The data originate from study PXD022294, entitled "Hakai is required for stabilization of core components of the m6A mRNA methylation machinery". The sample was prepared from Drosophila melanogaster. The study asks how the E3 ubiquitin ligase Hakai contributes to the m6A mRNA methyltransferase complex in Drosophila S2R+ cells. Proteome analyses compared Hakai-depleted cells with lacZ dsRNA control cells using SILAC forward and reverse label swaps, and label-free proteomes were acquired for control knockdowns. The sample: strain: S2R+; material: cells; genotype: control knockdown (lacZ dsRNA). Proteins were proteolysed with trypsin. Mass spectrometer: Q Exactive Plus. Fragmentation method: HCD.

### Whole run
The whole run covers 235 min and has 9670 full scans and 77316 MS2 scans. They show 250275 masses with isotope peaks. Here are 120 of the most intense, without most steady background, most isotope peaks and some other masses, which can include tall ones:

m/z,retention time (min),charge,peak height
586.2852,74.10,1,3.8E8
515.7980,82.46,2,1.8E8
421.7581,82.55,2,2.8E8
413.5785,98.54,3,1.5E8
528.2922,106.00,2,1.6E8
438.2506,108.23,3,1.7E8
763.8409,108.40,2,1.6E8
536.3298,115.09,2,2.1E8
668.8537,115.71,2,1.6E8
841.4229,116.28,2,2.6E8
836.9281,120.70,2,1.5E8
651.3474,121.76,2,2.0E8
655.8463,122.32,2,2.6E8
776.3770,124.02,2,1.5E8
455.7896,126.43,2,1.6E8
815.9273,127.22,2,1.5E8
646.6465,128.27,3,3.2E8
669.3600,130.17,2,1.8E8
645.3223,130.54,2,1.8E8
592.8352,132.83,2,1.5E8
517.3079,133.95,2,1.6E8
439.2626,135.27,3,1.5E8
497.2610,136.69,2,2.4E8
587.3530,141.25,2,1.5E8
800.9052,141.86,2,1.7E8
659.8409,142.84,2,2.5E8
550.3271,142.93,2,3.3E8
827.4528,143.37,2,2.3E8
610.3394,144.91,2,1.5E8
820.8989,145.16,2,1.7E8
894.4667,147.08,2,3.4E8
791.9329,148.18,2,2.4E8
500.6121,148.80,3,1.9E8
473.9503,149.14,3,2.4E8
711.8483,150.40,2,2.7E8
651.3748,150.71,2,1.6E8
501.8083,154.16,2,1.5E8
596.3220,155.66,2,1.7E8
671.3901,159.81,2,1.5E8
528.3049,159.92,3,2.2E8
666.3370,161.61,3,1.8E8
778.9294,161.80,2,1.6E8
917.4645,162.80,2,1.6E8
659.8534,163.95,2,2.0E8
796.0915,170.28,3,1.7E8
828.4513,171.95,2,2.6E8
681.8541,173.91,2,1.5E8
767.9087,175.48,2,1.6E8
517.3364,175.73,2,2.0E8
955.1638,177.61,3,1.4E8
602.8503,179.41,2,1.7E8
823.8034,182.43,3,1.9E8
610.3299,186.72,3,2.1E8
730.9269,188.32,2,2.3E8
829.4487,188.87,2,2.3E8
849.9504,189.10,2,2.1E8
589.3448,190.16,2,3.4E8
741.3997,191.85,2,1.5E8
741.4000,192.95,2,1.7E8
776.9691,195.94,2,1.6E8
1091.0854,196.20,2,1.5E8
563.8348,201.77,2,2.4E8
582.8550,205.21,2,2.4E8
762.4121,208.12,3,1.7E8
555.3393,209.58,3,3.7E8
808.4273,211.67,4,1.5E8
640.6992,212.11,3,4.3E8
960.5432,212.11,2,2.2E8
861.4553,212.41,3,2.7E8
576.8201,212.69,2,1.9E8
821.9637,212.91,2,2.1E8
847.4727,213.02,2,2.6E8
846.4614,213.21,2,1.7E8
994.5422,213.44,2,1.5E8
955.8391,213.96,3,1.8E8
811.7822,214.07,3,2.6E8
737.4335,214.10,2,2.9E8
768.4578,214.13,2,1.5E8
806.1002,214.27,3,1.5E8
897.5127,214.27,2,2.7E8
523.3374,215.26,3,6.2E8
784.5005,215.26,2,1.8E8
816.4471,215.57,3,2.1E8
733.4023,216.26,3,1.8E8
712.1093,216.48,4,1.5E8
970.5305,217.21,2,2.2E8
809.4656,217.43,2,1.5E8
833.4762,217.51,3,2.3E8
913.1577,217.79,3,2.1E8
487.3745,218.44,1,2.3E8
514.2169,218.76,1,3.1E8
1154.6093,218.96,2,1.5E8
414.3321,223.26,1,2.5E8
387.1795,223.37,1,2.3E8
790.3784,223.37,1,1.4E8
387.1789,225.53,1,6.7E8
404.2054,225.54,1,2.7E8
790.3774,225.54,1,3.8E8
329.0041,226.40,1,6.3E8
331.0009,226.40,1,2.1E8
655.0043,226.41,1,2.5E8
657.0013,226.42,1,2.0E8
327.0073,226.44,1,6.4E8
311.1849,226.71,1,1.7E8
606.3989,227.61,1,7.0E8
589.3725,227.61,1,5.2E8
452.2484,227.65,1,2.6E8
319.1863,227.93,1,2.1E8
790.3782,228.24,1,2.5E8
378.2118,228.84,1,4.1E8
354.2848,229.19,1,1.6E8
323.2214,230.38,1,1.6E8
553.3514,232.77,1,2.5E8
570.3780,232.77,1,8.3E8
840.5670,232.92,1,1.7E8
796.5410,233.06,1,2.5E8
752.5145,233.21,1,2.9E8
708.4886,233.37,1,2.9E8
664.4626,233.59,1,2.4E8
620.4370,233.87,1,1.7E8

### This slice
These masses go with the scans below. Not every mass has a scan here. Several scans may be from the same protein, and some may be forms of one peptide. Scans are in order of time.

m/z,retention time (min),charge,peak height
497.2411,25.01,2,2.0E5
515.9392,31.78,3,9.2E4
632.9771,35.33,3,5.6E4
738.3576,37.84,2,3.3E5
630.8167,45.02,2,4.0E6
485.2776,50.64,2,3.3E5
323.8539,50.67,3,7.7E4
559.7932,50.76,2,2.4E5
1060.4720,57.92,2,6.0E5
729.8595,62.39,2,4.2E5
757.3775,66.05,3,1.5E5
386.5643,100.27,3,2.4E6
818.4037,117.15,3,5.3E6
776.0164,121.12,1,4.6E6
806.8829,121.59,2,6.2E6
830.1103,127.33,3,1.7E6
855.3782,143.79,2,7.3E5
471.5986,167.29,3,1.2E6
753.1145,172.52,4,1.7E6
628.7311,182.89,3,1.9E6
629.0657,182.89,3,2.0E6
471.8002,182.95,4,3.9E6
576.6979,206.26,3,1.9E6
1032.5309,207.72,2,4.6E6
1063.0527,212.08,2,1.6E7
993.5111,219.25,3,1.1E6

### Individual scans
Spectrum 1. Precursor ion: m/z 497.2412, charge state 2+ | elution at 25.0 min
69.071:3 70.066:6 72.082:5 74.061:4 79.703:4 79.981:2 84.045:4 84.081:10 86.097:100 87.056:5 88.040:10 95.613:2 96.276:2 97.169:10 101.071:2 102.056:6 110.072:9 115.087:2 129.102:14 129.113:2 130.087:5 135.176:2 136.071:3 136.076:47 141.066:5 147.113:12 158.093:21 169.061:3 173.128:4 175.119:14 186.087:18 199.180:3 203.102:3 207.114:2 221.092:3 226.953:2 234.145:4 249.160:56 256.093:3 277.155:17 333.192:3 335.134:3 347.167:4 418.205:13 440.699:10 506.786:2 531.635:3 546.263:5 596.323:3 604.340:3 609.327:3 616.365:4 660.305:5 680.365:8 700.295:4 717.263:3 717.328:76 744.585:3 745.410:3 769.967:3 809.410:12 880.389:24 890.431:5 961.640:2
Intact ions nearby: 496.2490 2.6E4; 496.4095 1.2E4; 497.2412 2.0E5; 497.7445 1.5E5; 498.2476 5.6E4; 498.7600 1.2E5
First choice: IYGNQAGDR - near certain
Assigned peaks: {"175.12": "y1 +R", "347.17": "y3 +GD", "418.21": "y4 +A", "546.26": "y5 +Q", "660.31": "y6 +N", "717.33": "y7 +G", "880.39": "y8 +Y", "440.70": "y8++", "277.16": "b2 +IY", "158.09": "y1-NH3", "700.30": "y7-NH3", "249.16": "a2", "221.09": "internal YG", "335.13": "internal YGN", "84.05": "imm(Q-NH3)", "86.10": "imm(L/I)", "87.06": "imm(N)", "88.04": "imm(D)", "101.07": "imm(Q)", "129.11": "imm(R)", "136.08": "imm(Y)"}

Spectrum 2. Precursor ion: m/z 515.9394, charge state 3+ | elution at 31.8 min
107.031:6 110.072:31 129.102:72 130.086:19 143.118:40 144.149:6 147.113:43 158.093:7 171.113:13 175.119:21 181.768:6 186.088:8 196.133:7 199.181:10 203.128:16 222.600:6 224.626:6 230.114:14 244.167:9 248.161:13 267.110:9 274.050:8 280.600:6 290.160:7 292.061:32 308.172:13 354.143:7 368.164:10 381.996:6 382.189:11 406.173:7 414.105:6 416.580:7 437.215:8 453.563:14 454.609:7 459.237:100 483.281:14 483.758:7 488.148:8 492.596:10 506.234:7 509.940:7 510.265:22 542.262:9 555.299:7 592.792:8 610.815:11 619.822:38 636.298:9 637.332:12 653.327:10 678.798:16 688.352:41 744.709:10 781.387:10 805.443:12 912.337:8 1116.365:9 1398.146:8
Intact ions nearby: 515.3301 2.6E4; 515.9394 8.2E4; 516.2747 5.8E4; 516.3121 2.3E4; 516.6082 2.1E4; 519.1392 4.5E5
First choice: AVHESLKQQNYTK - near certain
Assigned peaks: {"147.11": "y1 +K", "248.16": "y2 +T", "653.33": "y5 +QNY", "781.39": "y6 +Q", "555.30": "y9++ +SLK", "619.82": "y10++ +E", "688.35": "y11++ +H", "459.24": "y11+++", "171.11": "b2 +AV", "308.17": "b3 +H", "437.22": "b4 +E", "637.33": "b6 +SL", "129.10": "y1-H2O", "130.09": "y1-NH3", "636.30": "y5-NH3", "382.19": "y6-H2O++", "610.82": "y10-H2O++", "290.16": "b3-H2O", "506.23": "b5-H2O", "143.12": "a2", "509.94": "precursor-H2O+++", "510.27": "precursor-NH3+++", "267.11": "internal HE", "354.14": "internal HES", "406.17": "internal QNY", "110.07": "imm(H)"}

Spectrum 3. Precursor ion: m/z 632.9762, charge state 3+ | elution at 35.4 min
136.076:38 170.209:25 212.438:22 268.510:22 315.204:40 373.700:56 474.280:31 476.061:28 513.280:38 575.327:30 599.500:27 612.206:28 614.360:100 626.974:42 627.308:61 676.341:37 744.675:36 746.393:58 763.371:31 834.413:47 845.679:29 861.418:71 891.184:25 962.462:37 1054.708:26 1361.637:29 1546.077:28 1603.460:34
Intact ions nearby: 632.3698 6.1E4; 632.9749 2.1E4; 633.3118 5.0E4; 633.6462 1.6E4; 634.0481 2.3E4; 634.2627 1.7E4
First choice: RIDQYSATTN(deam)GNTGNKR - very likely
Assigned peaks: {"474.28": "y4", "575.33": "y5 +T", "746.39": "y7 +GN", "373.70": "y7++", "861.42": "y8 +N(deam)", "962.46": "y9 +T", "513.28": "b4", "676.34": "b5 +Y", "763.37": "b6 +S", "834.41": "b7 +A", "626.97": "precursor-H2O+++", "627.31": "precursor-NH3+++", "136.08": "imm(Y)"}

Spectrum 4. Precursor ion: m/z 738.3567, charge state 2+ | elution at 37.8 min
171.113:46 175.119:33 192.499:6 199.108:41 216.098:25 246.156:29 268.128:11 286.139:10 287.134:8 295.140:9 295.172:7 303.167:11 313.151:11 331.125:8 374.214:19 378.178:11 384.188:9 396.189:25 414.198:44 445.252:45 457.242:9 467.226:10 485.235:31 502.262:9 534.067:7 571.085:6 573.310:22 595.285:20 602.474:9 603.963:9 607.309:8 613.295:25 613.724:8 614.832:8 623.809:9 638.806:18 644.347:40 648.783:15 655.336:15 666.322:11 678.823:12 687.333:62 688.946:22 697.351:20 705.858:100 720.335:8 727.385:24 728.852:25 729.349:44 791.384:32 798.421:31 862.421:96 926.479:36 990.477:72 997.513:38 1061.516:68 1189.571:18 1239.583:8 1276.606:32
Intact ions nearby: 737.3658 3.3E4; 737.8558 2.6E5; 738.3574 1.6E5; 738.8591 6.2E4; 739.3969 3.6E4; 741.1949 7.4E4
First choice: TPSQAQAM(ox)AQAQAR selected as M+1 - near certain
Assigned peaks: {"175.12": "y1 +R", "246.16": "y2 +A", "374.21": "y3 +Q", "445.25": "y4 +A", "573.31": "y5 +Q", "644.35": "y6 +A", "791.38": "y7 +M(ox)", "862.42": "y8 +A", "990.48": "y9 +Q", "1061.52": "y10 +A", "1189.57": "y11 +Q", "595.29": "y11++", "1276.61": "y12 +S", "638.81": "y12++", "687.33": "y13++ +P", "199.11": "b2 +TP", "286.14": "b3 +S", "414.20": "b4 +Q", "485.24": "b5 +A", "613.30": "b6 +Q", "727.39": "y7-CH4SO", "798.42": "y8-CH4SO", "926.48": "y9-CH4SO", "997.51": "y10-CH4SO", "655.34": "y13-CH4SO++", "678.82": "y13-NH3++", "268.13": "b3-H2O", "467.23": "b5-H2O", "666.32": "b7-H2O", "171.11": "a2", "457.24": "a5", "705.86": "precursor-CH4SO++", "728.85": "precursor-H2O++", "729.35": "precursor-NH3++", "216.10": "internal SQ", "287.13": "internal SQA", "295.14": "internal PSQ-H2O", "313.15": "internal PSQ", "384.19": "internal PSQA"}

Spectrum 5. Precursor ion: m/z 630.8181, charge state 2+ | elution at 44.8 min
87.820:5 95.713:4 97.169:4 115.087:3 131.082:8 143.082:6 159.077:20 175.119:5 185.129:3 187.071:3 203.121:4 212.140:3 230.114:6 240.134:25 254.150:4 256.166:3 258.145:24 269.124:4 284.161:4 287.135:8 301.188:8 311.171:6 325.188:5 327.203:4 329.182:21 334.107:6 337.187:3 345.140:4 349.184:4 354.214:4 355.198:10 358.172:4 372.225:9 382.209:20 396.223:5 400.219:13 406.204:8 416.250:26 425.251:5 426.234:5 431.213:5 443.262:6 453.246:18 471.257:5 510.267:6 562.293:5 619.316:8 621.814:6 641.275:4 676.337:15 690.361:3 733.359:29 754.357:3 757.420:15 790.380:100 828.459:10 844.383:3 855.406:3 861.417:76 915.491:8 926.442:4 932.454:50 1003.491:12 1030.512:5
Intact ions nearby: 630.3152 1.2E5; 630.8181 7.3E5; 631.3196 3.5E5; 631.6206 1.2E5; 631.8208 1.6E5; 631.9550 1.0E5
First choice: GSLAAAGGGGGVGSSR - near certain
Assigned peaks: {"175.12": "y1 +R", "349.18": "y3 +SS", "406.20": "y4 +G", "562.29": "y6 +GV", "619.32": "y7 +G", "676.34": "y8 +G", "733.36": "y9 +G", "790.38": "y10 +G", "861.42": "y11 +A", "431.21": "y11++", "932.45": "y12 +A", "1003.49": "y13 +A", "258.15": "b3 +GSL", "329.18": "b4 +A", "400.22": "b5 +A", "471.26": "b6 +A", "844.38": "y11-NH3", "240.13": "b3-H2O", "311.17": "b4-H2O", "382.21": "b5-H2O", "453.25": "b6-H2O", "510.27": "b7-H2O", "301.19": "a4", "372.23": "a5", "443.26": "a6", "621.81": "precursor-H2O++", "115.09": "internal AA-CO", "143.08": "internal AA", "185.13": "internal LA", "256.17": "internal LAA", "327.20": "internal LAAA"}

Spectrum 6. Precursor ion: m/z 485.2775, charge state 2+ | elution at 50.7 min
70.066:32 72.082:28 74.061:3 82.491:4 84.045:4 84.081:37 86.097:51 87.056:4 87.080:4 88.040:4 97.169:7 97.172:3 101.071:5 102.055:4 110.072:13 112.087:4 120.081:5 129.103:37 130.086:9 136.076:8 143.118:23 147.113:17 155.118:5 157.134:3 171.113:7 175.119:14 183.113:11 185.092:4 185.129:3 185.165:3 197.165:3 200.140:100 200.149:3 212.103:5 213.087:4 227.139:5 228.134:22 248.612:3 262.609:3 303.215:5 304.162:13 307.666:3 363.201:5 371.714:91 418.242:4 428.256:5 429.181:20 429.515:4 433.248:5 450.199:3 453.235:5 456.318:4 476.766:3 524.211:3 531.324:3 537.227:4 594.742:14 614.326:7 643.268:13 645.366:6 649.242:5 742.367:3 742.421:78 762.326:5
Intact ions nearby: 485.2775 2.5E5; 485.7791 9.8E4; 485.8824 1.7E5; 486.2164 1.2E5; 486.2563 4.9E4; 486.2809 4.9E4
First choice: NLPNIDRK - near certain
Assigned peaks: {"147.11": "y1 +K", "303.22": "y2 +R", "418.24": "y3 +D", "531.32": "y4 +I", "645.37": "y5 +N", "742.42": "y6 +P", "371.71": "y6++", "428.26": "y7++ +L", "228.13": "b2 +NL", "129.10": "y1-H2O", "130.09": "y1-NH3", "363.20": "y6-NH3++", "87.06": "a1", "200.14": "a2", "476.77": "precursor-NH3++", "212.10": "internal PN", "70.07": "imm(P)", "84.08": "imm(K-NH3)", "86.10": "imm(L/I)", "88.04": "imm(D)", "112.09": "imm(R-NH3)"}

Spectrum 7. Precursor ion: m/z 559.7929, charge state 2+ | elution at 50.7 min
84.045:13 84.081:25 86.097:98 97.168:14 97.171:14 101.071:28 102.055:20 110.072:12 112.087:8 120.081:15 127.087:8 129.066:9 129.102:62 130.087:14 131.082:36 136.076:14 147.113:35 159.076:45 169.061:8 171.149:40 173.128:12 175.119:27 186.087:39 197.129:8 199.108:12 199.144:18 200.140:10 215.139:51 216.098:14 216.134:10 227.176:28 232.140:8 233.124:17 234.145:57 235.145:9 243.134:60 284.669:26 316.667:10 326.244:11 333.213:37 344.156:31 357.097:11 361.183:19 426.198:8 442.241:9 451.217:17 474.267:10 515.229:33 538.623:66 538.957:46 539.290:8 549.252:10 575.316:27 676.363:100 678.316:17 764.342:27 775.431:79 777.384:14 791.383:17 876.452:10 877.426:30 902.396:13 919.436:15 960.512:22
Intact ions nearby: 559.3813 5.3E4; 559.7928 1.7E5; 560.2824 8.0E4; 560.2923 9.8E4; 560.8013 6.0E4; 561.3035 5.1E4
First choice: SAGQVTTIEGR - near certain
Assigned peaks: {"175.12": "y1 +R", "232.14": "y2 +G", "361.18": "y3 +E", "474.27": "y4 +I", "575.32": "y5 +T", "676.36": "y6 +T", "775.43": "y7 +V", "960.51": "y9 +GQ", "159.08": "b2 +SA", "216.10": "b3 +G", "344.16": "b4 +Q", "426.20": "b5-NH3", "131.08": "a2", "84.05": "imm(E-H2O)", "86.10": "imm(L/I)", "101.07": "imm(Q)", "102.06": "imm(E)", "112.09": "imm(R-NH3)"}

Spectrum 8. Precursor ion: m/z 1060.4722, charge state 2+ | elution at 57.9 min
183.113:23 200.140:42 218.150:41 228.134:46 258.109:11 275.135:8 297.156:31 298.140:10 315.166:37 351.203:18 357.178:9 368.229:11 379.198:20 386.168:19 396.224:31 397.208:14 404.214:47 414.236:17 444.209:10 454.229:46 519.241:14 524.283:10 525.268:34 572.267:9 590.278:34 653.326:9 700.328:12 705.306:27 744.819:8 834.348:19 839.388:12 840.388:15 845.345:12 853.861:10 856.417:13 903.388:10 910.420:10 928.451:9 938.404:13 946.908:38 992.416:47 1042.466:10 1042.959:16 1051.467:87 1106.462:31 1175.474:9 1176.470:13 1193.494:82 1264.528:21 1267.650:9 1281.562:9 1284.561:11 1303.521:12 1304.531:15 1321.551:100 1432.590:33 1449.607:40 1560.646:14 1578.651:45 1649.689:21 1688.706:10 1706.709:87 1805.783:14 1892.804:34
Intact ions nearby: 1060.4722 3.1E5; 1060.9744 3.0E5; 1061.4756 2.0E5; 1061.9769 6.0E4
First choice: QVSVGAEQGASNGTEDADGEAK - near certain
Assigned peaks: {"218.15": "y2 +AK", "404.21": "y4 +GE", "519.24": "y5 +D", "590.28": "y6 +A", "705.31": "y7 +D", "834.35": "y8 +E", "992.42": "y10 +GT", "1106.46": "y11 +N", "1193.49": "y12 +S", "1264.53": "y13 +A", "1321.55": "y14 +G", "1449.61": "y15 +Q", "1578.65": "y16 +E", "1649.69": "y17 +A", "1706.71": "y18 +G", "853.86": "y18++", "1805.78": "y19 +V", "903.39": "y19++", "1892.80": "y20 +S", "946.91": "y20++", "228.13": "b2 +QV", "315.17": "b3 +S", "414.24": "b4 +V", "856.42": "b9", "572.27": "y6-H2O", "1175.47": "y12-H2O", "1176.47": "y12-NH3", "1304.53": "y14-NH3", "1432.59": "y15-NH3", "1560.65": "y16-H2O", "1688.71": "y18-H2O", "845.35": "y18-NH3++", "938.40": "y20-NH3++", "297.16": "b3-H2O", "298.14": "b3-NH3", "396.22": "b4-H2O", "397.21": "b4-NH3", "454.23": "b5-NH3", "524.28": "b6-H2O", "525.27": "b6-NH3", "653.33": "b7-H2O", "839.39": "b9-NH3", "910.42": "b10-NH3", "200.14": "a2", "1051.47": "precursor-H2O++", "258.11": "internal EQ", "357.18": "internal VGAE", "386.17": "internal GAEQ"}

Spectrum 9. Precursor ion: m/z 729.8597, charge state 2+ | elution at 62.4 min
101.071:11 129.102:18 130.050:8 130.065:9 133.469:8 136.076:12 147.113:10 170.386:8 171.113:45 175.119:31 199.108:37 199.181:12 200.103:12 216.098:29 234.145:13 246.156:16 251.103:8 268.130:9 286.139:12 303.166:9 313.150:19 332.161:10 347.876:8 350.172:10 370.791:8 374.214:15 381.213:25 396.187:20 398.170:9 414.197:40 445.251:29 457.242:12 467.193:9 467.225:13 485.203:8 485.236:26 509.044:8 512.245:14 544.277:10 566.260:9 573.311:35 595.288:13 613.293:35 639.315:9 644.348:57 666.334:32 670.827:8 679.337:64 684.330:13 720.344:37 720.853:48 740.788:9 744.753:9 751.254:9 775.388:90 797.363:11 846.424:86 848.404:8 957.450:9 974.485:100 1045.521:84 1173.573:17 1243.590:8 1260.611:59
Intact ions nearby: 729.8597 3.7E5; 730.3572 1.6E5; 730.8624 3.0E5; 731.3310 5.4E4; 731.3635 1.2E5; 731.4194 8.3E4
First choice: TPSQAQAMAQAQAR - near certain
Assigned peaks: {"175.12": "y1 +R", "246.16": "y2 +A", "374.21": "y3 +Q", "445.25": "y4 +A", "573.31": "y5 +Q", "644.35": "y6 +A", "775.39": "y7 +M", "846.42": "y8 +A", "974.49": "y9 +Q", "1045.52": "y10 +A", "1173.57": "y11 +Q", "1260.61": "y12 +S", "679.34": "y13++ +P", "199.11": "b2 +TP", "286.14": "b3 +S", "414.20": "b4 +Q", "485.24": "b5 +A", "613.29": "b6 +Q", "684.33": "b7 +A", "957.45": "y9-NH3", "1243.59": "y12-NH3", "670.83": "y13-NH3++", "268.13": "b3-H2O", "396.19": "b4-H2O", "467.23": "b5-H2O", "595.29": "b6-H2O", "797.36": "b8-H2O", "171.11": "a2", "457.24": "a5", "720.85": "precursor-H2O++", "200.10": "internal QA", "216.10": "internal SQ", "313.15": "internal PSQ", "512.25": "internal PSQAQ", "101.07": "imm(Q)"}

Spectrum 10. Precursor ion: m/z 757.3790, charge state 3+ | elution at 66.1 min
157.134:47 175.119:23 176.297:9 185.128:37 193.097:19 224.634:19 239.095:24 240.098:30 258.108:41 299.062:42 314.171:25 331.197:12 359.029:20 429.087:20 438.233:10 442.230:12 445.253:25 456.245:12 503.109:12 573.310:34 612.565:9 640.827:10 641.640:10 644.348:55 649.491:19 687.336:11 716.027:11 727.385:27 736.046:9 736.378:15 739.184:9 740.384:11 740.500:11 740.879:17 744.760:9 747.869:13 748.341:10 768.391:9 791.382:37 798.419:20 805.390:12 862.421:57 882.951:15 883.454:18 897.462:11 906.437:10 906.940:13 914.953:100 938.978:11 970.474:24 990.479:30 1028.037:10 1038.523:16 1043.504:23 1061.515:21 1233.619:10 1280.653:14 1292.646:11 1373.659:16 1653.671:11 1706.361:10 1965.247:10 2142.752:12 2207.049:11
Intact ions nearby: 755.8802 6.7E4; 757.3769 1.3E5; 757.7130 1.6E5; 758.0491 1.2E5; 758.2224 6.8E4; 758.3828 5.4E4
Against scan 9, this peptide measures about 811.41 Da heavier. Recurring here: scan 9's y1, y4, y5 and y6.
First choice: AIEQPEKTPSQAQAM(ox)AQAQAR - near certain
Assigned peaks: {"175.12": "y1 +R", "445.25": "y4 +AQA", "573.31": "y5 +Q", "644.35": "y6 +A", "791.38": "y7 +M(ox)", "862.42": "y8 +A", "990.48": "y9 +Q", "1061.52": "y10 +A", "1373.66": "y13 +PSQ", "687.34": "y13++", "914.95": "y17++", "1043.50": "y19++ +EQ", "185.13": "b2 +AI", "314.17": "b3 +E", "442.23": "b4 +Q", "897.46": "b8", "1280.65": "b12", "640.83": "b12++", "727.39": "y7-CH4SO", "798.42": "y8-CH4SO", "882.95": "y17-CH4SO++", "906.44": "y17-NH3++", "970.47": "y18-NH3++", "157.13": "a2", "736.05": "precursor-CH4SO+++", "240.10": "internal EQ-H2O", "258.11": "internal EQ", "456.25": "internal PEKT", "736.38": "precursor-CH4SO+++ isotope", "883.45": "y17-CH4SO++ isotope", "906.94": "y17-NH3++ isotope"}

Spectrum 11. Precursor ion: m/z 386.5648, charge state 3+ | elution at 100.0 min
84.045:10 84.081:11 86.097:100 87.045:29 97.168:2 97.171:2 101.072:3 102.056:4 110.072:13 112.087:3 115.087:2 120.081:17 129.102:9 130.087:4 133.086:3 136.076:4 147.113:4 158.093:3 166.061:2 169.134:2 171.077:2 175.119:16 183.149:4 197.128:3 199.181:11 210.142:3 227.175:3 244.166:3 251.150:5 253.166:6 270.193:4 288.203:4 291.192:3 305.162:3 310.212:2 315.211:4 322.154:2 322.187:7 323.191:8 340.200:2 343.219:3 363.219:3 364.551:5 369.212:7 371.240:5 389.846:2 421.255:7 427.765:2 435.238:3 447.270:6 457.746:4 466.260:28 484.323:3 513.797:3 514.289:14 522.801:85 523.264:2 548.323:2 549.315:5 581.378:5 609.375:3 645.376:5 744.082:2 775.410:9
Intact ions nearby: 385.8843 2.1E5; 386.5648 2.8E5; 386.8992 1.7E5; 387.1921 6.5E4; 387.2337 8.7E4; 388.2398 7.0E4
First choice: ILRPEQVFR - near certain
Assigned peaks: {"175.12": "y1 +R", "322.19": "y2 +F", "421.26": "y3 +V", "549.32": "y4 +Q", "775.41": "y6 +PE", "466.26": "y7++ +R", "522.80": "y8++ +L", "227.18": "b2 +IL", "609.38": "b5 +RPE", "158.09": "y1-NH3", "305.16": "y2-NH3", "457.75": "y7-NH3++", "513.80": "y8-H2O++", "514.29": "y8-NH3++", "199.18": "a2", "581.38": "a5", "270.19": "internal LR", "84.05": "imm(E-H2O)", "86.10": "imm(L/I)", "101.07": "imm(Q)", "102.06": "imm(E)", "112.09": "imm(R-NH3)", "120.08": "imm(F)"}

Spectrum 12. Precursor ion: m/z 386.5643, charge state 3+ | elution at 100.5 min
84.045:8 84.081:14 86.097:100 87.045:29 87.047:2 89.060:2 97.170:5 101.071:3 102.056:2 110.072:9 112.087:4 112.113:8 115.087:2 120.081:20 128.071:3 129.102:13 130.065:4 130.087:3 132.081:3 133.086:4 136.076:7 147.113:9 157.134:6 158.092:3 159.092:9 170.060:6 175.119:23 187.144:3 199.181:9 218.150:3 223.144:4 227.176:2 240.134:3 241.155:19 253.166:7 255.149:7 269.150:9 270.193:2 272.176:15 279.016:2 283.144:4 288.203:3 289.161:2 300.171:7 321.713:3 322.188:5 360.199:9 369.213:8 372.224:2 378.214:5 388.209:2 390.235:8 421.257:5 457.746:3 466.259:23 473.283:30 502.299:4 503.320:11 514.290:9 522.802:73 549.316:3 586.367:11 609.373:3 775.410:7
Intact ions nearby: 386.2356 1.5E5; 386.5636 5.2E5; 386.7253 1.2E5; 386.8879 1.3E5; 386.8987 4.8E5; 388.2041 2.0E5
The same precursor as scan 11 and at about the same time. Recurring here: scan 11's b5, y1, y2, y3, y4, y6, y7++ and y8++.
First choice: ILRPEQVFR - near certain
Assigned peaks: {"175.12": "y1 +R", "322.19": "y2 +F", "421.26": "y3 +V", "549.32": "y4 +Q", "775.41": "y6 +PE", "388.21": "y6++", "466.26": "y7++ +R", "522.80": "y8++ +L", "227.18": "b2 +IL", "609.37": "b5 +RPE", "158.09": "y1-NH3", "457.75": "y7-NH3++", "514.29": "y8-NH3++", "199.18": "a2", "270.19": "internal LR", "84.05": "imm(E-H2O)", "86.10": "imm(L/I)", "101.07": "imm(Q)", "102.06": "imm(E)", "112.09": "imm(R-NH3)", "120.08": "imm(F)"}

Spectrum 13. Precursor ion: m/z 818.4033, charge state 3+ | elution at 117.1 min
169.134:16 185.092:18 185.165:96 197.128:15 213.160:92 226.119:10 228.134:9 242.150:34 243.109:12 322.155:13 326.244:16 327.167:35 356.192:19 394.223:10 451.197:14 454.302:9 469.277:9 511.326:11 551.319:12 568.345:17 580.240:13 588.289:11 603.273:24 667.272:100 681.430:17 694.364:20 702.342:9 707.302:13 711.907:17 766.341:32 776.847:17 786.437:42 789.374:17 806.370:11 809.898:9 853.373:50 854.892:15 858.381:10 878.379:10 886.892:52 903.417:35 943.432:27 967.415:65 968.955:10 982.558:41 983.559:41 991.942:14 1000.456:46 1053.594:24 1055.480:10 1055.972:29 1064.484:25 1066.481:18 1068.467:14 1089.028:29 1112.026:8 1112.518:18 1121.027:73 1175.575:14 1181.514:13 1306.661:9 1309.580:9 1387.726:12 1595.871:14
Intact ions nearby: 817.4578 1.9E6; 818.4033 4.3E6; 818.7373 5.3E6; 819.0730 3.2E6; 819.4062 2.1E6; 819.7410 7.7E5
First choice: VILQNLGYKDQDVNSVSEEM(ox)R - near certain
Assigned peaks: {"322.16": "y2 +M(ox)R", "451.20": "y3 +E", "580.24": "y4 +E", "667.27": "y5 +S", "766.34": "y6 +V", "853.37": "y7 +S", "967.42": "y8 +N", "1066.48": "y9 +V", "1181.51": "y10 +D", "1309.58": "y11 +Q", "776.85": "y13++ +KD", "858.38": "y14++ +Y", "886.89": "y15++ +G", "943.43": "y16++ +L", "1000.46": "y17++ +N", "1064.48": "y18++ +Q", "1121.03": "y19++ +L", "213.16": "b2 +VI", "326.24": "b3 +L", "454.30": "b4 +Q", "568.35": "b5 +N", "681.43": "b6 +L", "1387.73": "b12", "694.36": "b12++", "603.27": "y5-CH4SO", "702.34": "y6-CH4SO", "789.37": "y7-CH4SO", "903.42": "y8-CH4SO", "854.89": "y15-CH4SO++", "878.38": "y15-NH3++", "991.94": "y17-NH3++", "1055.48": "y18-H2O++", "1055.97": "y18-NH3++", "1089.03": "y19-CH4SO++", "1112.03": "y19-H2O++", "1112.52": "y19-NH3++", "551.32": "b5-NH3", "185.17": "a2", "228.13": "internal NL", "242.15": "internal LQ", "243.11": "internal QN", "356.19": "internal LQN", "469.28": "internal ILQN"}

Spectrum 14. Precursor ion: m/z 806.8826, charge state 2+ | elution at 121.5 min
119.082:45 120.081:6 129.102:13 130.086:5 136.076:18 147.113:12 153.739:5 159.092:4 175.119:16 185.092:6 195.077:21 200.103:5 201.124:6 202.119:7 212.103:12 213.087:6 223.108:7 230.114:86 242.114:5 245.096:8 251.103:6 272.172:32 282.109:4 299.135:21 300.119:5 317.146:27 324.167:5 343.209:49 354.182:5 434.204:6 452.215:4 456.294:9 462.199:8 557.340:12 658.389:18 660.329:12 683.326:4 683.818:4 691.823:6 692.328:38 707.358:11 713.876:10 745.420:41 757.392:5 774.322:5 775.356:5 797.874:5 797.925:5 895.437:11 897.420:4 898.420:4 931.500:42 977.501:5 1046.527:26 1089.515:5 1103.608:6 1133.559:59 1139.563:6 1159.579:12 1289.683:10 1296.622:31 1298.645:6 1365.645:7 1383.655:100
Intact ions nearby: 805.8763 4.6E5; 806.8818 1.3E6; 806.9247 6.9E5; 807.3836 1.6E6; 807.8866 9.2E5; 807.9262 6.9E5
First choice: TQSYSDWSTTIAPR - near certain
Assigned peaks: {"175.12": "y1 +R", "272.17": "y2 +P", "343.21": "y3 +A", "456.29": "y4 +I", "557.34": "y5 +T", "658.39": "y6 +T", "745.42": "y7 +S", "931.50": "y8 +W", "1046.53": "y9 +D", "1133.56": "y10 +S", "1296.62": "y11 +Y", "1383.66": "y12 +S", "692.33": "y12++", "230.11": "b2 +TQ", "317.15": "b3 +S", "1365.65": "y12-H2O", "683.33": "y12-H2O++", "683.82": "y12-NH3++", "212.10": "b2-H2O", "213.09": "b2-NH3", "299.14": "b3-H2O", "300.12": "b3-NH3", "462.20": "b4-H2O", "202.12": "a2", "797.87": "precursor-H2O++", "223.11": "internal SY-CO", "251.10": "internal SY", "136.08": "imm(Y)", "159.09": "imm(W)"}

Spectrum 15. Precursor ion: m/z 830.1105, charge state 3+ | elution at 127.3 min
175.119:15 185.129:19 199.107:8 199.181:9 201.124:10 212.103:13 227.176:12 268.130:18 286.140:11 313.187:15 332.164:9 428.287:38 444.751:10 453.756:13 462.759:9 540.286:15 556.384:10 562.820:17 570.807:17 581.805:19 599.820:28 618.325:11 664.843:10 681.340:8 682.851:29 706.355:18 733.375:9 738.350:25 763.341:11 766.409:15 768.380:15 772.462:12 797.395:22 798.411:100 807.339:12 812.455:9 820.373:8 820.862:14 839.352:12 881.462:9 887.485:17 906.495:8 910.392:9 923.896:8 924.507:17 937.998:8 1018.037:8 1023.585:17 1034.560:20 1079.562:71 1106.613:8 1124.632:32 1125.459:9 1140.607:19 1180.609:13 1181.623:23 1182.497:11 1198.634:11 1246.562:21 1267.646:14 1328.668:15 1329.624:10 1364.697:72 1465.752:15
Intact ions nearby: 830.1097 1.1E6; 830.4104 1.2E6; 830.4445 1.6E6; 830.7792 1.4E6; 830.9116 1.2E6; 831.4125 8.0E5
First choice: LAQKPPTSTVTPSTPTISYIEEK - near certain
Assigned peaks: {"681.34": "y5", "768.38": "y6 +S", "881.46": "y7 +I", "1079.56": "y9 +PT", "540.29": "y9++", "1180.61": "y10 +T", "1267.65": "y11 +S", "1364.70": "y12 +P", "682.85": "y12++", "1465.75": "y13 +T", "733.38": "y13++", "185.13": "b2 +LA", "313.19": "b3 +Q", "924.51": "b9", "462.76": "b9++", "1023.59": "b10 +V", "1124.63": "b11 +T", "562.82": "b11++", "581.81": "y10-H2O++", "453.76": "b9-H2O++", "1106.61": "b11-H2O", "268.13": "internal PTS-H2O", "286.14": "internal PTS"}

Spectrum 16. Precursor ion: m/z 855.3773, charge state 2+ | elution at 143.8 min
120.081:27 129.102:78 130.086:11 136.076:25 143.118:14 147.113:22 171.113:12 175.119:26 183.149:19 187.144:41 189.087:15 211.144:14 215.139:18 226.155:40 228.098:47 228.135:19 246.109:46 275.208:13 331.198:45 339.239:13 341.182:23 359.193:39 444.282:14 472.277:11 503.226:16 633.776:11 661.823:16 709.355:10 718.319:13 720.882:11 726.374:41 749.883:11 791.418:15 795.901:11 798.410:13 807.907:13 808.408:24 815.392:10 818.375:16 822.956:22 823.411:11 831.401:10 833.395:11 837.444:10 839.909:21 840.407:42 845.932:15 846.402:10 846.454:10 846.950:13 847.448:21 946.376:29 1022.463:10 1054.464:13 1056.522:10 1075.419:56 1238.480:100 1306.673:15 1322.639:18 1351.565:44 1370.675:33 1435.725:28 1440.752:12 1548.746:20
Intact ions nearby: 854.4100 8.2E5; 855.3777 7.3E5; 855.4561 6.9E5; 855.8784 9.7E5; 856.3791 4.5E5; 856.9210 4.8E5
First choice: STGLLYEC(nem)SQC(nem)QK - near certain
Assigned peaks: {"147.11": "y1 +K", "503.23": "y3 +C(nem)Q", "718.32": "y5 +SQ", "946.38": "y6 +C(nem)", "1075.42": "y7 +E", "1238.48": "y8 +Y", "1351.57": "y9 +L", "189.09": "b2 +ST", "246.11": "b3 +G", "359.19": "b4 +L", "472.28": "b5 +L", "129.10": "y1-H2O", "130.09": "y1-NH3", "228.10": "b3-H2O", "341.18": "b4-H2O", "331.20": "a4", "444.28": "a5", "136.08": "imm(Y)"}

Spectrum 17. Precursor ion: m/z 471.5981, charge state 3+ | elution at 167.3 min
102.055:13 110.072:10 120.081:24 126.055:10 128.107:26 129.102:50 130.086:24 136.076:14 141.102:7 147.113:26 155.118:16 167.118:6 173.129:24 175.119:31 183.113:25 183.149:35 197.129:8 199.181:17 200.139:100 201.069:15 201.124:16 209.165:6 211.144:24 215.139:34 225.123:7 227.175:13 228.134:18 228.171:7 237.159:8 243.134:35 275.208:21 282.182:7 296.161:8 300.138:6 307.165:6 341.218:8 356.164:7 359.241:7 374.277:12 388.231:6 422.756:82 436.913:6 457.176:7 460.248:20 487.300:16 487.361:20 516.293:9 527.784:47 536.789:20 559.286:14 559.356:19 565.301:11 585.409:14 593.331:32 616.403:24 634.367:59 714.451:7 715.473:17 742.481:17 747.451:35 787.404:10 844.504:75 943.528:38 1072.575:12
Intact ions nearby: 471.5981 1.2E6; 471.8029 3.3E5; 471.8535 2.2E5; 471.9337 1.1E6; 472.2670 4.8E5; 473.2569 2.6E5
First choice: NLLEC(nem)VELVKK - near certain
Assigned peaks: {"147.11": "y1 +K", "275.21": "y2 +K", "374.28": "y3 +V", "487.36": "y4 +L", "616.40": "y5 +E", "715.47": "y6 +V", "943.53": "y7 +C(nem)", "1072.58": "y8 +E", "536.79": "y8++", "593.33": "y9++ +L", "228.13": "b2 +NL", "341.22": "b3 +L", "129.10": "y1-H2O", "130.09": "y1-NH3", "527.78": "y8-H2O++", "200.14": "a2", "457.18": "internal EC(nem)V", "102.06": "imm(E)"}

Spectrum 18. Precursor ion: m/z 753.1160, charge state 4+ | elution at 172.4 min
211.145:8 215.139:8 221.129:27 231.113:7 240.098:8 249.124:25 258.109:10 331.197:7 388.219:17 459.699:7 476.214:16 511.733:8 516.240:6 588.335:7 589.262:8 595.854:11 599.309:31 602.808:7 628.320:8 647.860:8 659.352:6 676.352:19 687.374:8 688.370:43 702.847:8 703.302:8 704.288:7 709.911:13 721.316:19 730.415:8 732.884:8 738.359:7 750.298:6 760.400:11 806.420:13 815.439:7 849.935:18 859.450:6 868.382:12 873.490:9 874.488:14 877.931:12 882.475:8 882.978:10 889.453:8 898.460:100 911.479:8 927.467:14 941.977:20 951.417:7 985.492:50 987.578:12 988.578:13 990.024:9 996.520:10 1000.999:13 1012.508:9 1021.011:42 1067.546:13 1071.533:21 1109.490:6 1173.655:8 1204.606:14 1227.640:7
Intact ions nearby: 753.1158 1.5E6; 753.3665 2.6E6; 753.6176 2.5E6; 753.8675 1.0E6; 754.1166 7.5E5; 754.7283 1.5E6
First choice: FTDGSVNFTASSPSFFLHAHEAASLGPSK - near certain
Assigned peaks: {"331.20": "y3 +PSK", "388.22": "y4 +G", "588.34": "y6 +SL", "730.42": "y8 +AA", "859.45": "y9 +E", "996.52": "y10 +H", "1067.55": "y11 +A", "1204.61": "y12 +H", "602.81": "y12++", "659.35": "y13++ +L", "732.88": "y14++ +F", "806.42": "y15++ +F", "849.94": "y16++ +S", "898.46": "y17++ +P", "599.31": "y17+++", "941.98": "y18++ +S", "628.32": "y18+++", "985.49": "y19++ +S", "1021.01": "y20++ +A", "1071.53": "y21++ +T", "249.12": "b2 +FT", "721.32": "b7", "868.38": "b8 +F", "889.45": "y17-H2O++", "231.11": "b2-H2O", "589.26": "b6-H2O", "703.30": "b7-H2O", "704.29": "b7-NH3", "951.42": "b9-H2O", "1109.49": "b11-H2O", "221.13": "a2"}

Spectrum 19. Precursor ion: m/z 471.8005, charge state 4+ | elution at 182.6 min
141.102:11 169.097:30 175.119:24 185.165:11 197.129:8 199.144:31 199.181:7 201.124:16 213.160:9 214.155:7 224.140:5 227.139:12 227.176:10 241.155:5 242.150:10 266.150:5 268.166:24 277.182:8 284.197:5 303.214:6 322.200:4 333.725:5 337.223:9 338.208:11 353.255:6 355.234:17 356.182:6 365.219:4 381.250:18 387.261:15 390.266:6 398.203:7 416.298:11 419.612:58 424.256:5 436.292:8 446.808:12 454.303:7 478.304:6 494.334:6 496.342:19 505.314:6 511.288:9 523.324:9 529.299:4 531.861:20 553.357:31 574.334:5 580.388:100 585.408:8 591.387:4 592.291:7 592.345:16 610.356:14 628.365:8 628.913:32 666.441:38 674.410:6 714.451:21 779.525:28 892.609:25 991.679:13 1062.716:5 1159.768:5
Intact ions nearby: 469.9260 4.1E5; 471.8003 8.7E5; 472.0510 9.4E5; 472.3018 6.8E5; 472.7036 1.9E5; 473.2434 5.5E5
First choice: QLLVSSPPAVLILHLKR - near certain
Assigned peaks: {"175.12": "y1 +R", "303.21": "y2 +K", "416.30": "y3 +L", "553.36": "y4 +H", "277.18": "y4++", "666.44": "y5 +L", "333.73": "y5++", "779.53": "y6 +I", "390.27": "y6++", "892.61": "y7 +L", "446.81": "y7++", "991.68": "y8 +V", "496.34": "y8++", "1062.72": "y9 +A", "531.86": "y9++", "1159.77": "y10 +P", "580.39": "y10++", "387.26": "y10+++", "628.91": "y11++ +P", "419.61": "y11+++", "242.15": "b2 +QL", "355.23": "b3 +L", "454.30": "b4 +V", "628.37": "b6 +SS", "224.14": "b2-H2O", "337.22": "b3-H2O", "338.21": "b3-NH3", "436.29": "b4-H2O", "523.32": "b5-H2O", "610.36": "b6-H2O", "214.16": "a2", "141.10": "internal PA-CO", "169.10": "internal PA", "185.17": "internal LV-CO", "199.18": "internal LL-CO", "213.16": "internal LV", "227.18": "internal LL", "266.15": "internal PPA", "268.17": "internal PAV", "284.20": "internal AVL", "365.22": "internal PPAV", "381.25": "internal PAVL", "478.30": "internal PPAVL", "494.33": "internal PAVLI", "591.39": "internal PPAVLI"}

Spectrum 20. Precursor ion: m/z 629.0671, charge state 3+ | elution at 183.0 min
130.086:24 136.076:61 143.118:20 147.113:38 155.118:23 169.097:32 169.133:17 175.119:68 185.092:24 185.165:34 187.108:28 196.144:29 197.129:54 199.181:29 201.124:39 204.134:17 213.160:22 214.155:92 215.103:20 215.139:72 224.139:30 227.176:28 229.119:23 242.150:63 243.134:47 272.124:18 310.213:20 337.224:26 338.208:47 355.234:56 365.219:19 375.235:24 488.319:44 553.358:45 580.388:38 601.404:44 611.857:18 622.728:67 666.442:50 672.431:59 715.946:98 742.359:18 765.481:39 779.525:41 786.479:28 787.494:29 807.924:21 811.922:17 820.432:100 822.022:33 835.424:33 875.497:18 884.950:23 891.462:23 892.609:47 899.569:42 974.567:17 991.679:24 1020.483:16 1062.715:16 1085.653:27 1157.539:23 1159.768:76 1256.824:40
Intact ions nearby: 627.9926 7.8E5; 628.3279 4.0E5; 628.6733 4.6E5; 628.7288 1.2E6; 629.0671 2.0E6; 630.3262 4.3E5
First choice: QLLVSSPPAVLILHLKR selected as M+1 - near certain
Assigned peaks: {"175.12": "y1 +R", "553.36": "y4 +HLK", "666.44": "y5 +L", "779.53": "y6 +I", "892.61": "y7 +L", "991.68": "y8 +V", "1062.72": "y9 +A", "1159.77": "y10 +P", "580.39": "y10++", "1256.82": "y11 +P", "672.43": "y12++ +S", "715.95": "y13++ +S", "765.48": "y14++ +V", "822.02": "y15++ +L", "242.15": "b2 +QL", "355.23": "b3 +L", "224.14": "b2-H2O", "337.22": "b3-H2O", "338.21": "b3-NH3", "875.50": "b9-H2O", "974.57": "b10-H2O", "214.16": "a2", "622.73": "precursor-H2O+++", "169.10": "internal PA", "185.09": "internal SP", "185.17": "internal LV-CO", "187.11": "internal VS", "199.18": "internal LL-CO", "213.16": "internal LV", "227.18": "internal LL", "272.12": "internal SSP", "365.22": "internal PPAV"}

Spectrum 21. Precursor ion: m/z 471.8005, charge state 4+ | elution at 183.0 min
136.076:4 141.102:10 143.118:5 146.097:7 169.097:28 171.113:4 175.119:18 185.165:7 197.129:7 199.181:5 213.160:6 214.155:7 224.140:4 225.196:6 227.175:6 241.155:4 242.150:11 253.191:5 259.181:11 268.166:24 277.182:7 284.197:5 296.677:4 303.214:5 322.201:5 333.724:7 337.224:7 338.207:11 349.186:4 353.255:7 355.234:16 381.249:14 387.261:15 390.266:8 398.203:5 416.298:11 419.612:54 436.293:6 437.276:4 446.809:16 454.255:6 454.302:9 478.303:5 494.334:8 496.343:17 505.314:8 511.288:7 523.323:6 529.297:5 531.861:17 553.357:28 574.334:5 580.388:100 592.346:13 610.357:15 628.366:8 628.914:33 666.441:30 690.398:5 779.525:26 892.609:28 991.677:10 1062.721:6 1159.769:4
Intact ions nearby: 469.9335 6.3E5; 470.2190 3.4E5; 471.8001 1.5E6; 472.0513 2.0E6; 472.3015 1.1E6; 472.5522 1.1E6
The same precursor as scan 19 and at about the same time. The peaks in common include that scan's y8++, y9, y9++, y10, y10++, y10+++, y11++ and y11+++.
First choice: QLLVSSPPAVLILHLKR - near certain
Assigned peaks: {"175.12": "y1 +R", "303.21": "y2 +K", "416.30": "y3 +L", "553.36": "y4 +H", "277.18": "y4++", "666.44": "y5 +L", "333.72": "y5++", "779.53": "y6 +I", "390.27": "y6++", "892.61": "y7 +L", "446.81": "y7++", "991.68": "y8 +V", "496.34": "y8++", "1062.72": "y9 +A", "531.86": "y9++", "1159.77": "y10 +P", "580.39": "y10++", "387.26": "y10+++", "628.91": "y11++ +P", "419.61": "y11+++", "242.15": "b2 +QL", "355.23": "b3 +L", "454.30": "b4 +V", "628.37": "b6 +SS", "224.14": "b2-H2O", "337.22": "b3-H2O", "338.21": "b3-NH3", "436.29": "b4-H2O", "437.28": "b4-NH3", "523.32": "b5-H2O", "610.36": "b6-H2O", "214.16": "a2", "141.10": "internal PA-CO", "143.12": "internal AV-CO", "169.10": "internal PA", "171.11": "internal AV", "185.17": "internal LV-CO", "199.18": "internal LL-CO", "213.16": "internal LV", "227.18": "internal LL", "268.17": "internal PAV", "284.20": "internal AVL", "381.25": "internal PAVL", "478.30": "internal PPAVL", "494.33": "internal PAVLI"}

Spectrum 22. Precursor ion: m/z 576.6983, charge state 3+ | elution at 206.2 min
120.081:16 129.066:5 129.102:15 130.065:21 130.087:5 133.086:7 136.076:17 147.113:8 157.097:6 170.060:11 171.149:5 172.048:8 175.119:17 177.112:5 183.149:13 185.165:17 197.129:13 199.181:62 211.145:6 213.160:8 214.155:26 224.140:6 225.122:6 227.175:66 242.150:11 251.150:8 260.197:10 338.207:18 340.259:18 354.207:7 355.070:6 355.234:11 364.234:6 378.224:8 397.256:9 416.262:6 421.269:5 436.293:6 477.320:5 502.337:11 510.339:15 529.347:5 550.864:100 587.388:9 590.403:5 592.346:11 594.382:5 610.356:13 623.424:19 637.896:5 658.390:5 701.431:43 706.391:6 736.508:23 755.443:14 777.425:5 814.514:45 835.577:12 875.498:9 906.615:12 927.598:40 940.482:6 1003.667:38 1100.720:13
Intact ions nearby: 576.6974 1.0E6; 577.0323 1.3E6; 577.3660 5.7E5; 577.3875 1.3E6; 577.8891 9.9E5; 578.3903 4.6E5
Relative to scan 19, this peptide measures about 156.10 Da lighter. The peaks in common include scan 19's b2 and b3. Moved by the same mass: scan 19's y2 to 147.11 (y1 here), y3 to 260.20 (y2 here), y4 to 397.26 (y3 here), y5 to 510.34 (y4 here), y6 to 623.42 (y5 here).
First choice: QLLVSSPPAVLILHLK - near certain
Assigned peaks: {"147.11": "y1 +K", "260.20": "y2 +L", "397.26": "y3 +H", "510.34": "y4 +L", "623.42": "y5 +I", "736.51": "y6 +L", "835.58": "y7 +V", "906.62": "y8 +A", "1003.67": "y9 +P", "502.34": "y9++", "1100.72": "y10 +P", "550.86": "y10++", "594.38": "y11++ +S", "637.90": "y12++ +S", "242.15": "b2 +QL", "355.23": "b3 +L", "129.10": "y1-H2O", "130.09": "y1-NH3", "224.14": "b2-H2O", "225.12": "b2-NH3", "338.21": "b3-NH3", "436.29": "b4-H2O", "610.36": "b6-H2O", "875.50": "b9-H2O", "214.16": "a2", "185.17": "internal LV-CO", "199.18": "internal LL-CO", "213.16": "internal LV", "227.18": "internal LL", "251.15": "internal LH", "340.26": "internal LIL", "364.23": "internal ILH", "477.32": "internal LILH"}

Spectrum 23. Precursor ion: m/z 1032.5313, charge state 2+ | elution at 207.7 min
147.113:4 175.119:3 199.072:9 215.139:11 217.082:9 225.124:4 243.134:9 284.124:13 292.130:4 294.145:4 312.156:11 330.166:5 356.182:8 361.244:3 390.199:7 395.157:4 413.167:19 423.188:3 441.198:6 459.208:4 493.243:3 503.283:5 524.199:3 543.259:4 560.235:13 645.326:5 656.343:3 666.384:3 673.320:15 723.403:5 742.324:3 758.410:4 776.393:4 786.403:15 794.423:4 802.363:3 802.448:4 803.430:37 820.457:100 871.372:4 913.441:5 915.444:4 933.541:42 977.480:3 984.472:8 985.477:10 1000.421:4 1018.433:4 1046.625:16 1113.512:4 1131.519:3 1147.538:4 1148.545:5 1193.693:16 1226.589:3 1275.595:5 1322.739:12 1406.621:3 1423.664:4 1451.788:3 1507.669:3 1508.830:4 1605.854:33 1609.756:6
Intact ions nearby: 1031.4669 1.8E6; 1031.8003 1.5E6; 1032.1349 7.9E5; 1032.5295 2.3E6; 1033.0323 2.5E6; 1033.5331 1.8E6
First choice: ELSEPGEEFILPGGTFTIK - near certain
Assigned peaks: {"147.11": "y1 +K", "361.24": "y3 +TI", "666.38": "y6 +GTF", "723.40": "y7 +G", "820.46": "y8 +P", "933.54": "y9 +L", "1046.63": "y10 +I", "1193.69": "y11 +F", "1322.74": "y12 +E", "1451.79": "y13 +E", "1605.85": "y15 +PG", "803.43": "y15++", "243.13": "b2 +EL", "330.17": "b3 +S", "459.21": "b4 +E", "742.32": "b7 +PGE", "871.37": "b8 +E", "1018.43": "b9 +F", "1131.52": "b10 +I", "802.45": "y8-H2O", "794.42": "y15-H2O++", "225.12": "b2-H2O", "312.16": "b3-H2O", "441.20": "b4-H2O", "1000.42": "b9-H2O", "1113.51": "b10-H2O", "1226.59": "b11-H2O", "215.14": "a2", "199.07": "internal SE-H2O", "217.08": "internal SE", "284.12": "internal EPG", "413.17": "internal EPGE", "503.28": "internal EFIL", "560.24": "internal PGEEF", "673.32": "internal PGEEFI"}

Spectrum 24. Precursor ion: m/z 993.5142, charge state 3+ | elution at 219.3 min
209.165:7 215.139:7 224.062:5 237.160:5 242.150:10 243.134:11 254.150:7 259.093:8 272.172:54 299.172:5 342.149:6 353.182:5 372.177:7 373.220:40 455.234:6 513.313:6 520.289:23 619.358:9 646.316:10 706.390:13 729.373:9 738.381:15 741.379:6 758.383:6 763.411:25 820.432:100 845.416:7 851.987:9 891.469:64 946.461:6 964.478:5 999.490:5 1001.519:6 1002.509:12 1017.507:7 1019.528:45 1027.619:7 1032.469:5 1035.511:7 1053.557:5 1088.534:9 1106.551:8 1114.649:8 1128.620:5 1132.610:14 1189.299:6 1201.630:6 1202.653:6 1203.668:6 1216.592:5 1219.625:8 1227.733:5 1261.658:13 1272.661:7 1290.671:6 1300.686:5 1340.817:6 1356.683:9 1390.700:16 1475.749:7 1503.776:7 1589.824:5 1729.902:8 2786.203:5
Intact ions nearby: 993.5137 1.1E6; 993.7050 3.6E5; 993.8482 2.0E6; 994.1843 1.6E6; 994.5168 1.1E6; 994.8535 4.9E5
First choice: GTLSSW(kyn)GGLTAALANALEELQAGGSVFTPR - likely
Assigned peaks: {"272.17": "y2 +PR", "373.22": "y3 +T", "520.29": "y4 +F", "619.36": "y5 +V", "706.39": "y6 +S", "763.41": "y7 +G", "820.43": "y8 +G", "891.47": "y9 +A", "1019.53": "y10 +Q", "1132.61": "y11 +L", "1261.66": "y12 +E", "1390.70": "y13 +E", "1503.78": "y14 +L", "964.48": "b10", "1035.51": "b11 +A", "1106.55": "b12 +A", "1219.63": "b13 +L", "1290.67": "b14 +A", "1475.75": "b16 +NA", "1001.52": "y10-H2O", "1002.51": "y10-NH3", "254.15": "b3-H2O", "845.42": "b9-H2O", "946.46": "b10-H2O", "1017.51": "b11-H2O", "1088.53": "b12-H2O", "1201.63": "b13-H2O", "1272.66": "b14-H2O", "215.14": "internal TL", "242.15": "internal LQ", "243.13": "internal LE", "259.09": "internal EE", "299.17": "internal LAN", "372.18": "internal LEE"}

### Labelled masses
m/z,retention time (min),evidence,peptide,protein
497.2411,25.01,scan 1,IYGNQAGDR,Usp16-45
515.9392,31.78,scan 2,AVHESLKQQNYTK,LD10780p (Q5U0X8)
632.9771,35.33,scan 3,RIDQYSATTN(deam)GNTGNKR,Usp16-45
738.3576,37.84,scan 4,TPSQAQAM(ox)AQAQAR selected as M+1,Usp16-45
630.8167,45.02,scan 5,GSLAAAGGGGGVGSSR,Usp16-45
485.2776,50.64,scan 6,NLPNIDRK,Usp16-45
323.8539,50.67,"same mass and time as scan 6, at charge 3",NLPNIDRK,Usp16-45
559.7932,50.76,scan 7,SAGQVTTIEGR,LD10780p (Q5U0X8)
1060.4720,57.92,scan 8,QVSVGAEQGASNGTEDADGEAK,Usp16-45
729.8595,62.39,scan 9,TPSQAQAMAQAQAR,Usp16-45
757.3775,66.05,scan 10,AIEQPEKTPSQAQAM(ox)AQAQAR,Usp16-45
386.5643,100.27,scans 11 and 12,ILRPEQVFR,Usp16-45
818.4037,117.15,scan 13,VILQNLGYKDQDVNSVSEEM(ox)R,Usp16-45
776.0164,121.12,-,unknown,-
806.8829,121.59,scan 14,TQSYSDWSTTIAPR,Usp16-45
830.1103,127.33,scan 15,LAQKPPTSTVTPSTPTISYIEEK,Usp16-45
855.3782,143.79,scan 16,STGLLYEC(nem)SQC(nem)QK,Usp16-45
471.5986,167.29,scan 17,NLLEC(nem)VELVKK,Usp16-45
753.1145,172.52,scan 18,FTDGSVNFTASSPSFFLHAHEAASLGPSK,Usp16-45
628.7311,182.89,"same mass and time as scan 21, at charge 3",QLLVSSPPAVLILHLKR,Usp16-45
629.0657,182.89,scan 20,QLLVSSPPAVLILHLKR selected as M+1,Usp16-45
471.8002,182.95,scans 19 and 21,QLLVSSPPAVLILHLKR,Usp16-45
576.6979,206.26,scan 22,QLLVSSPPAVLILHLK,Usp16-45
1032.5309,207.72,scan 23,ELSEPGEEFILPGGTFTIK,Usp16-45
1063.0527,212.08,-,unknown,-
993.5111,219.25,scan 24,GTLSSW(kyn)GGLTAALANALEELQAGGSVFTPR (uncertain),"Usp16-45, if the peptide is right"

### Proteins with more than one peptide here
- Scans 1, 3, 4, 5, 6, 8, 9, 10, 11, 12, 13, 14, 15, 16, 17, 18, 19, 20, 21, 22 and 23: 17 peptides of Ubiquitin carboxyl-terminal hydrolase 16/45 (Usp16-45, Q9W4C3). These scans cover residues 63-75, 166-199, 225-240, 272-288, 336-354, 438-458, 463-480, 548-576, 789-831, 837-850, 905-921 and 955-962 of its 1126 residues. Scan 24 may belong here too.
- Scans 2 and 7: 2 peptides of LD10780p (Dmel\CG12325, Q5U0X8). These scans cover residues 596-606 and 772-784 of its 949 residues.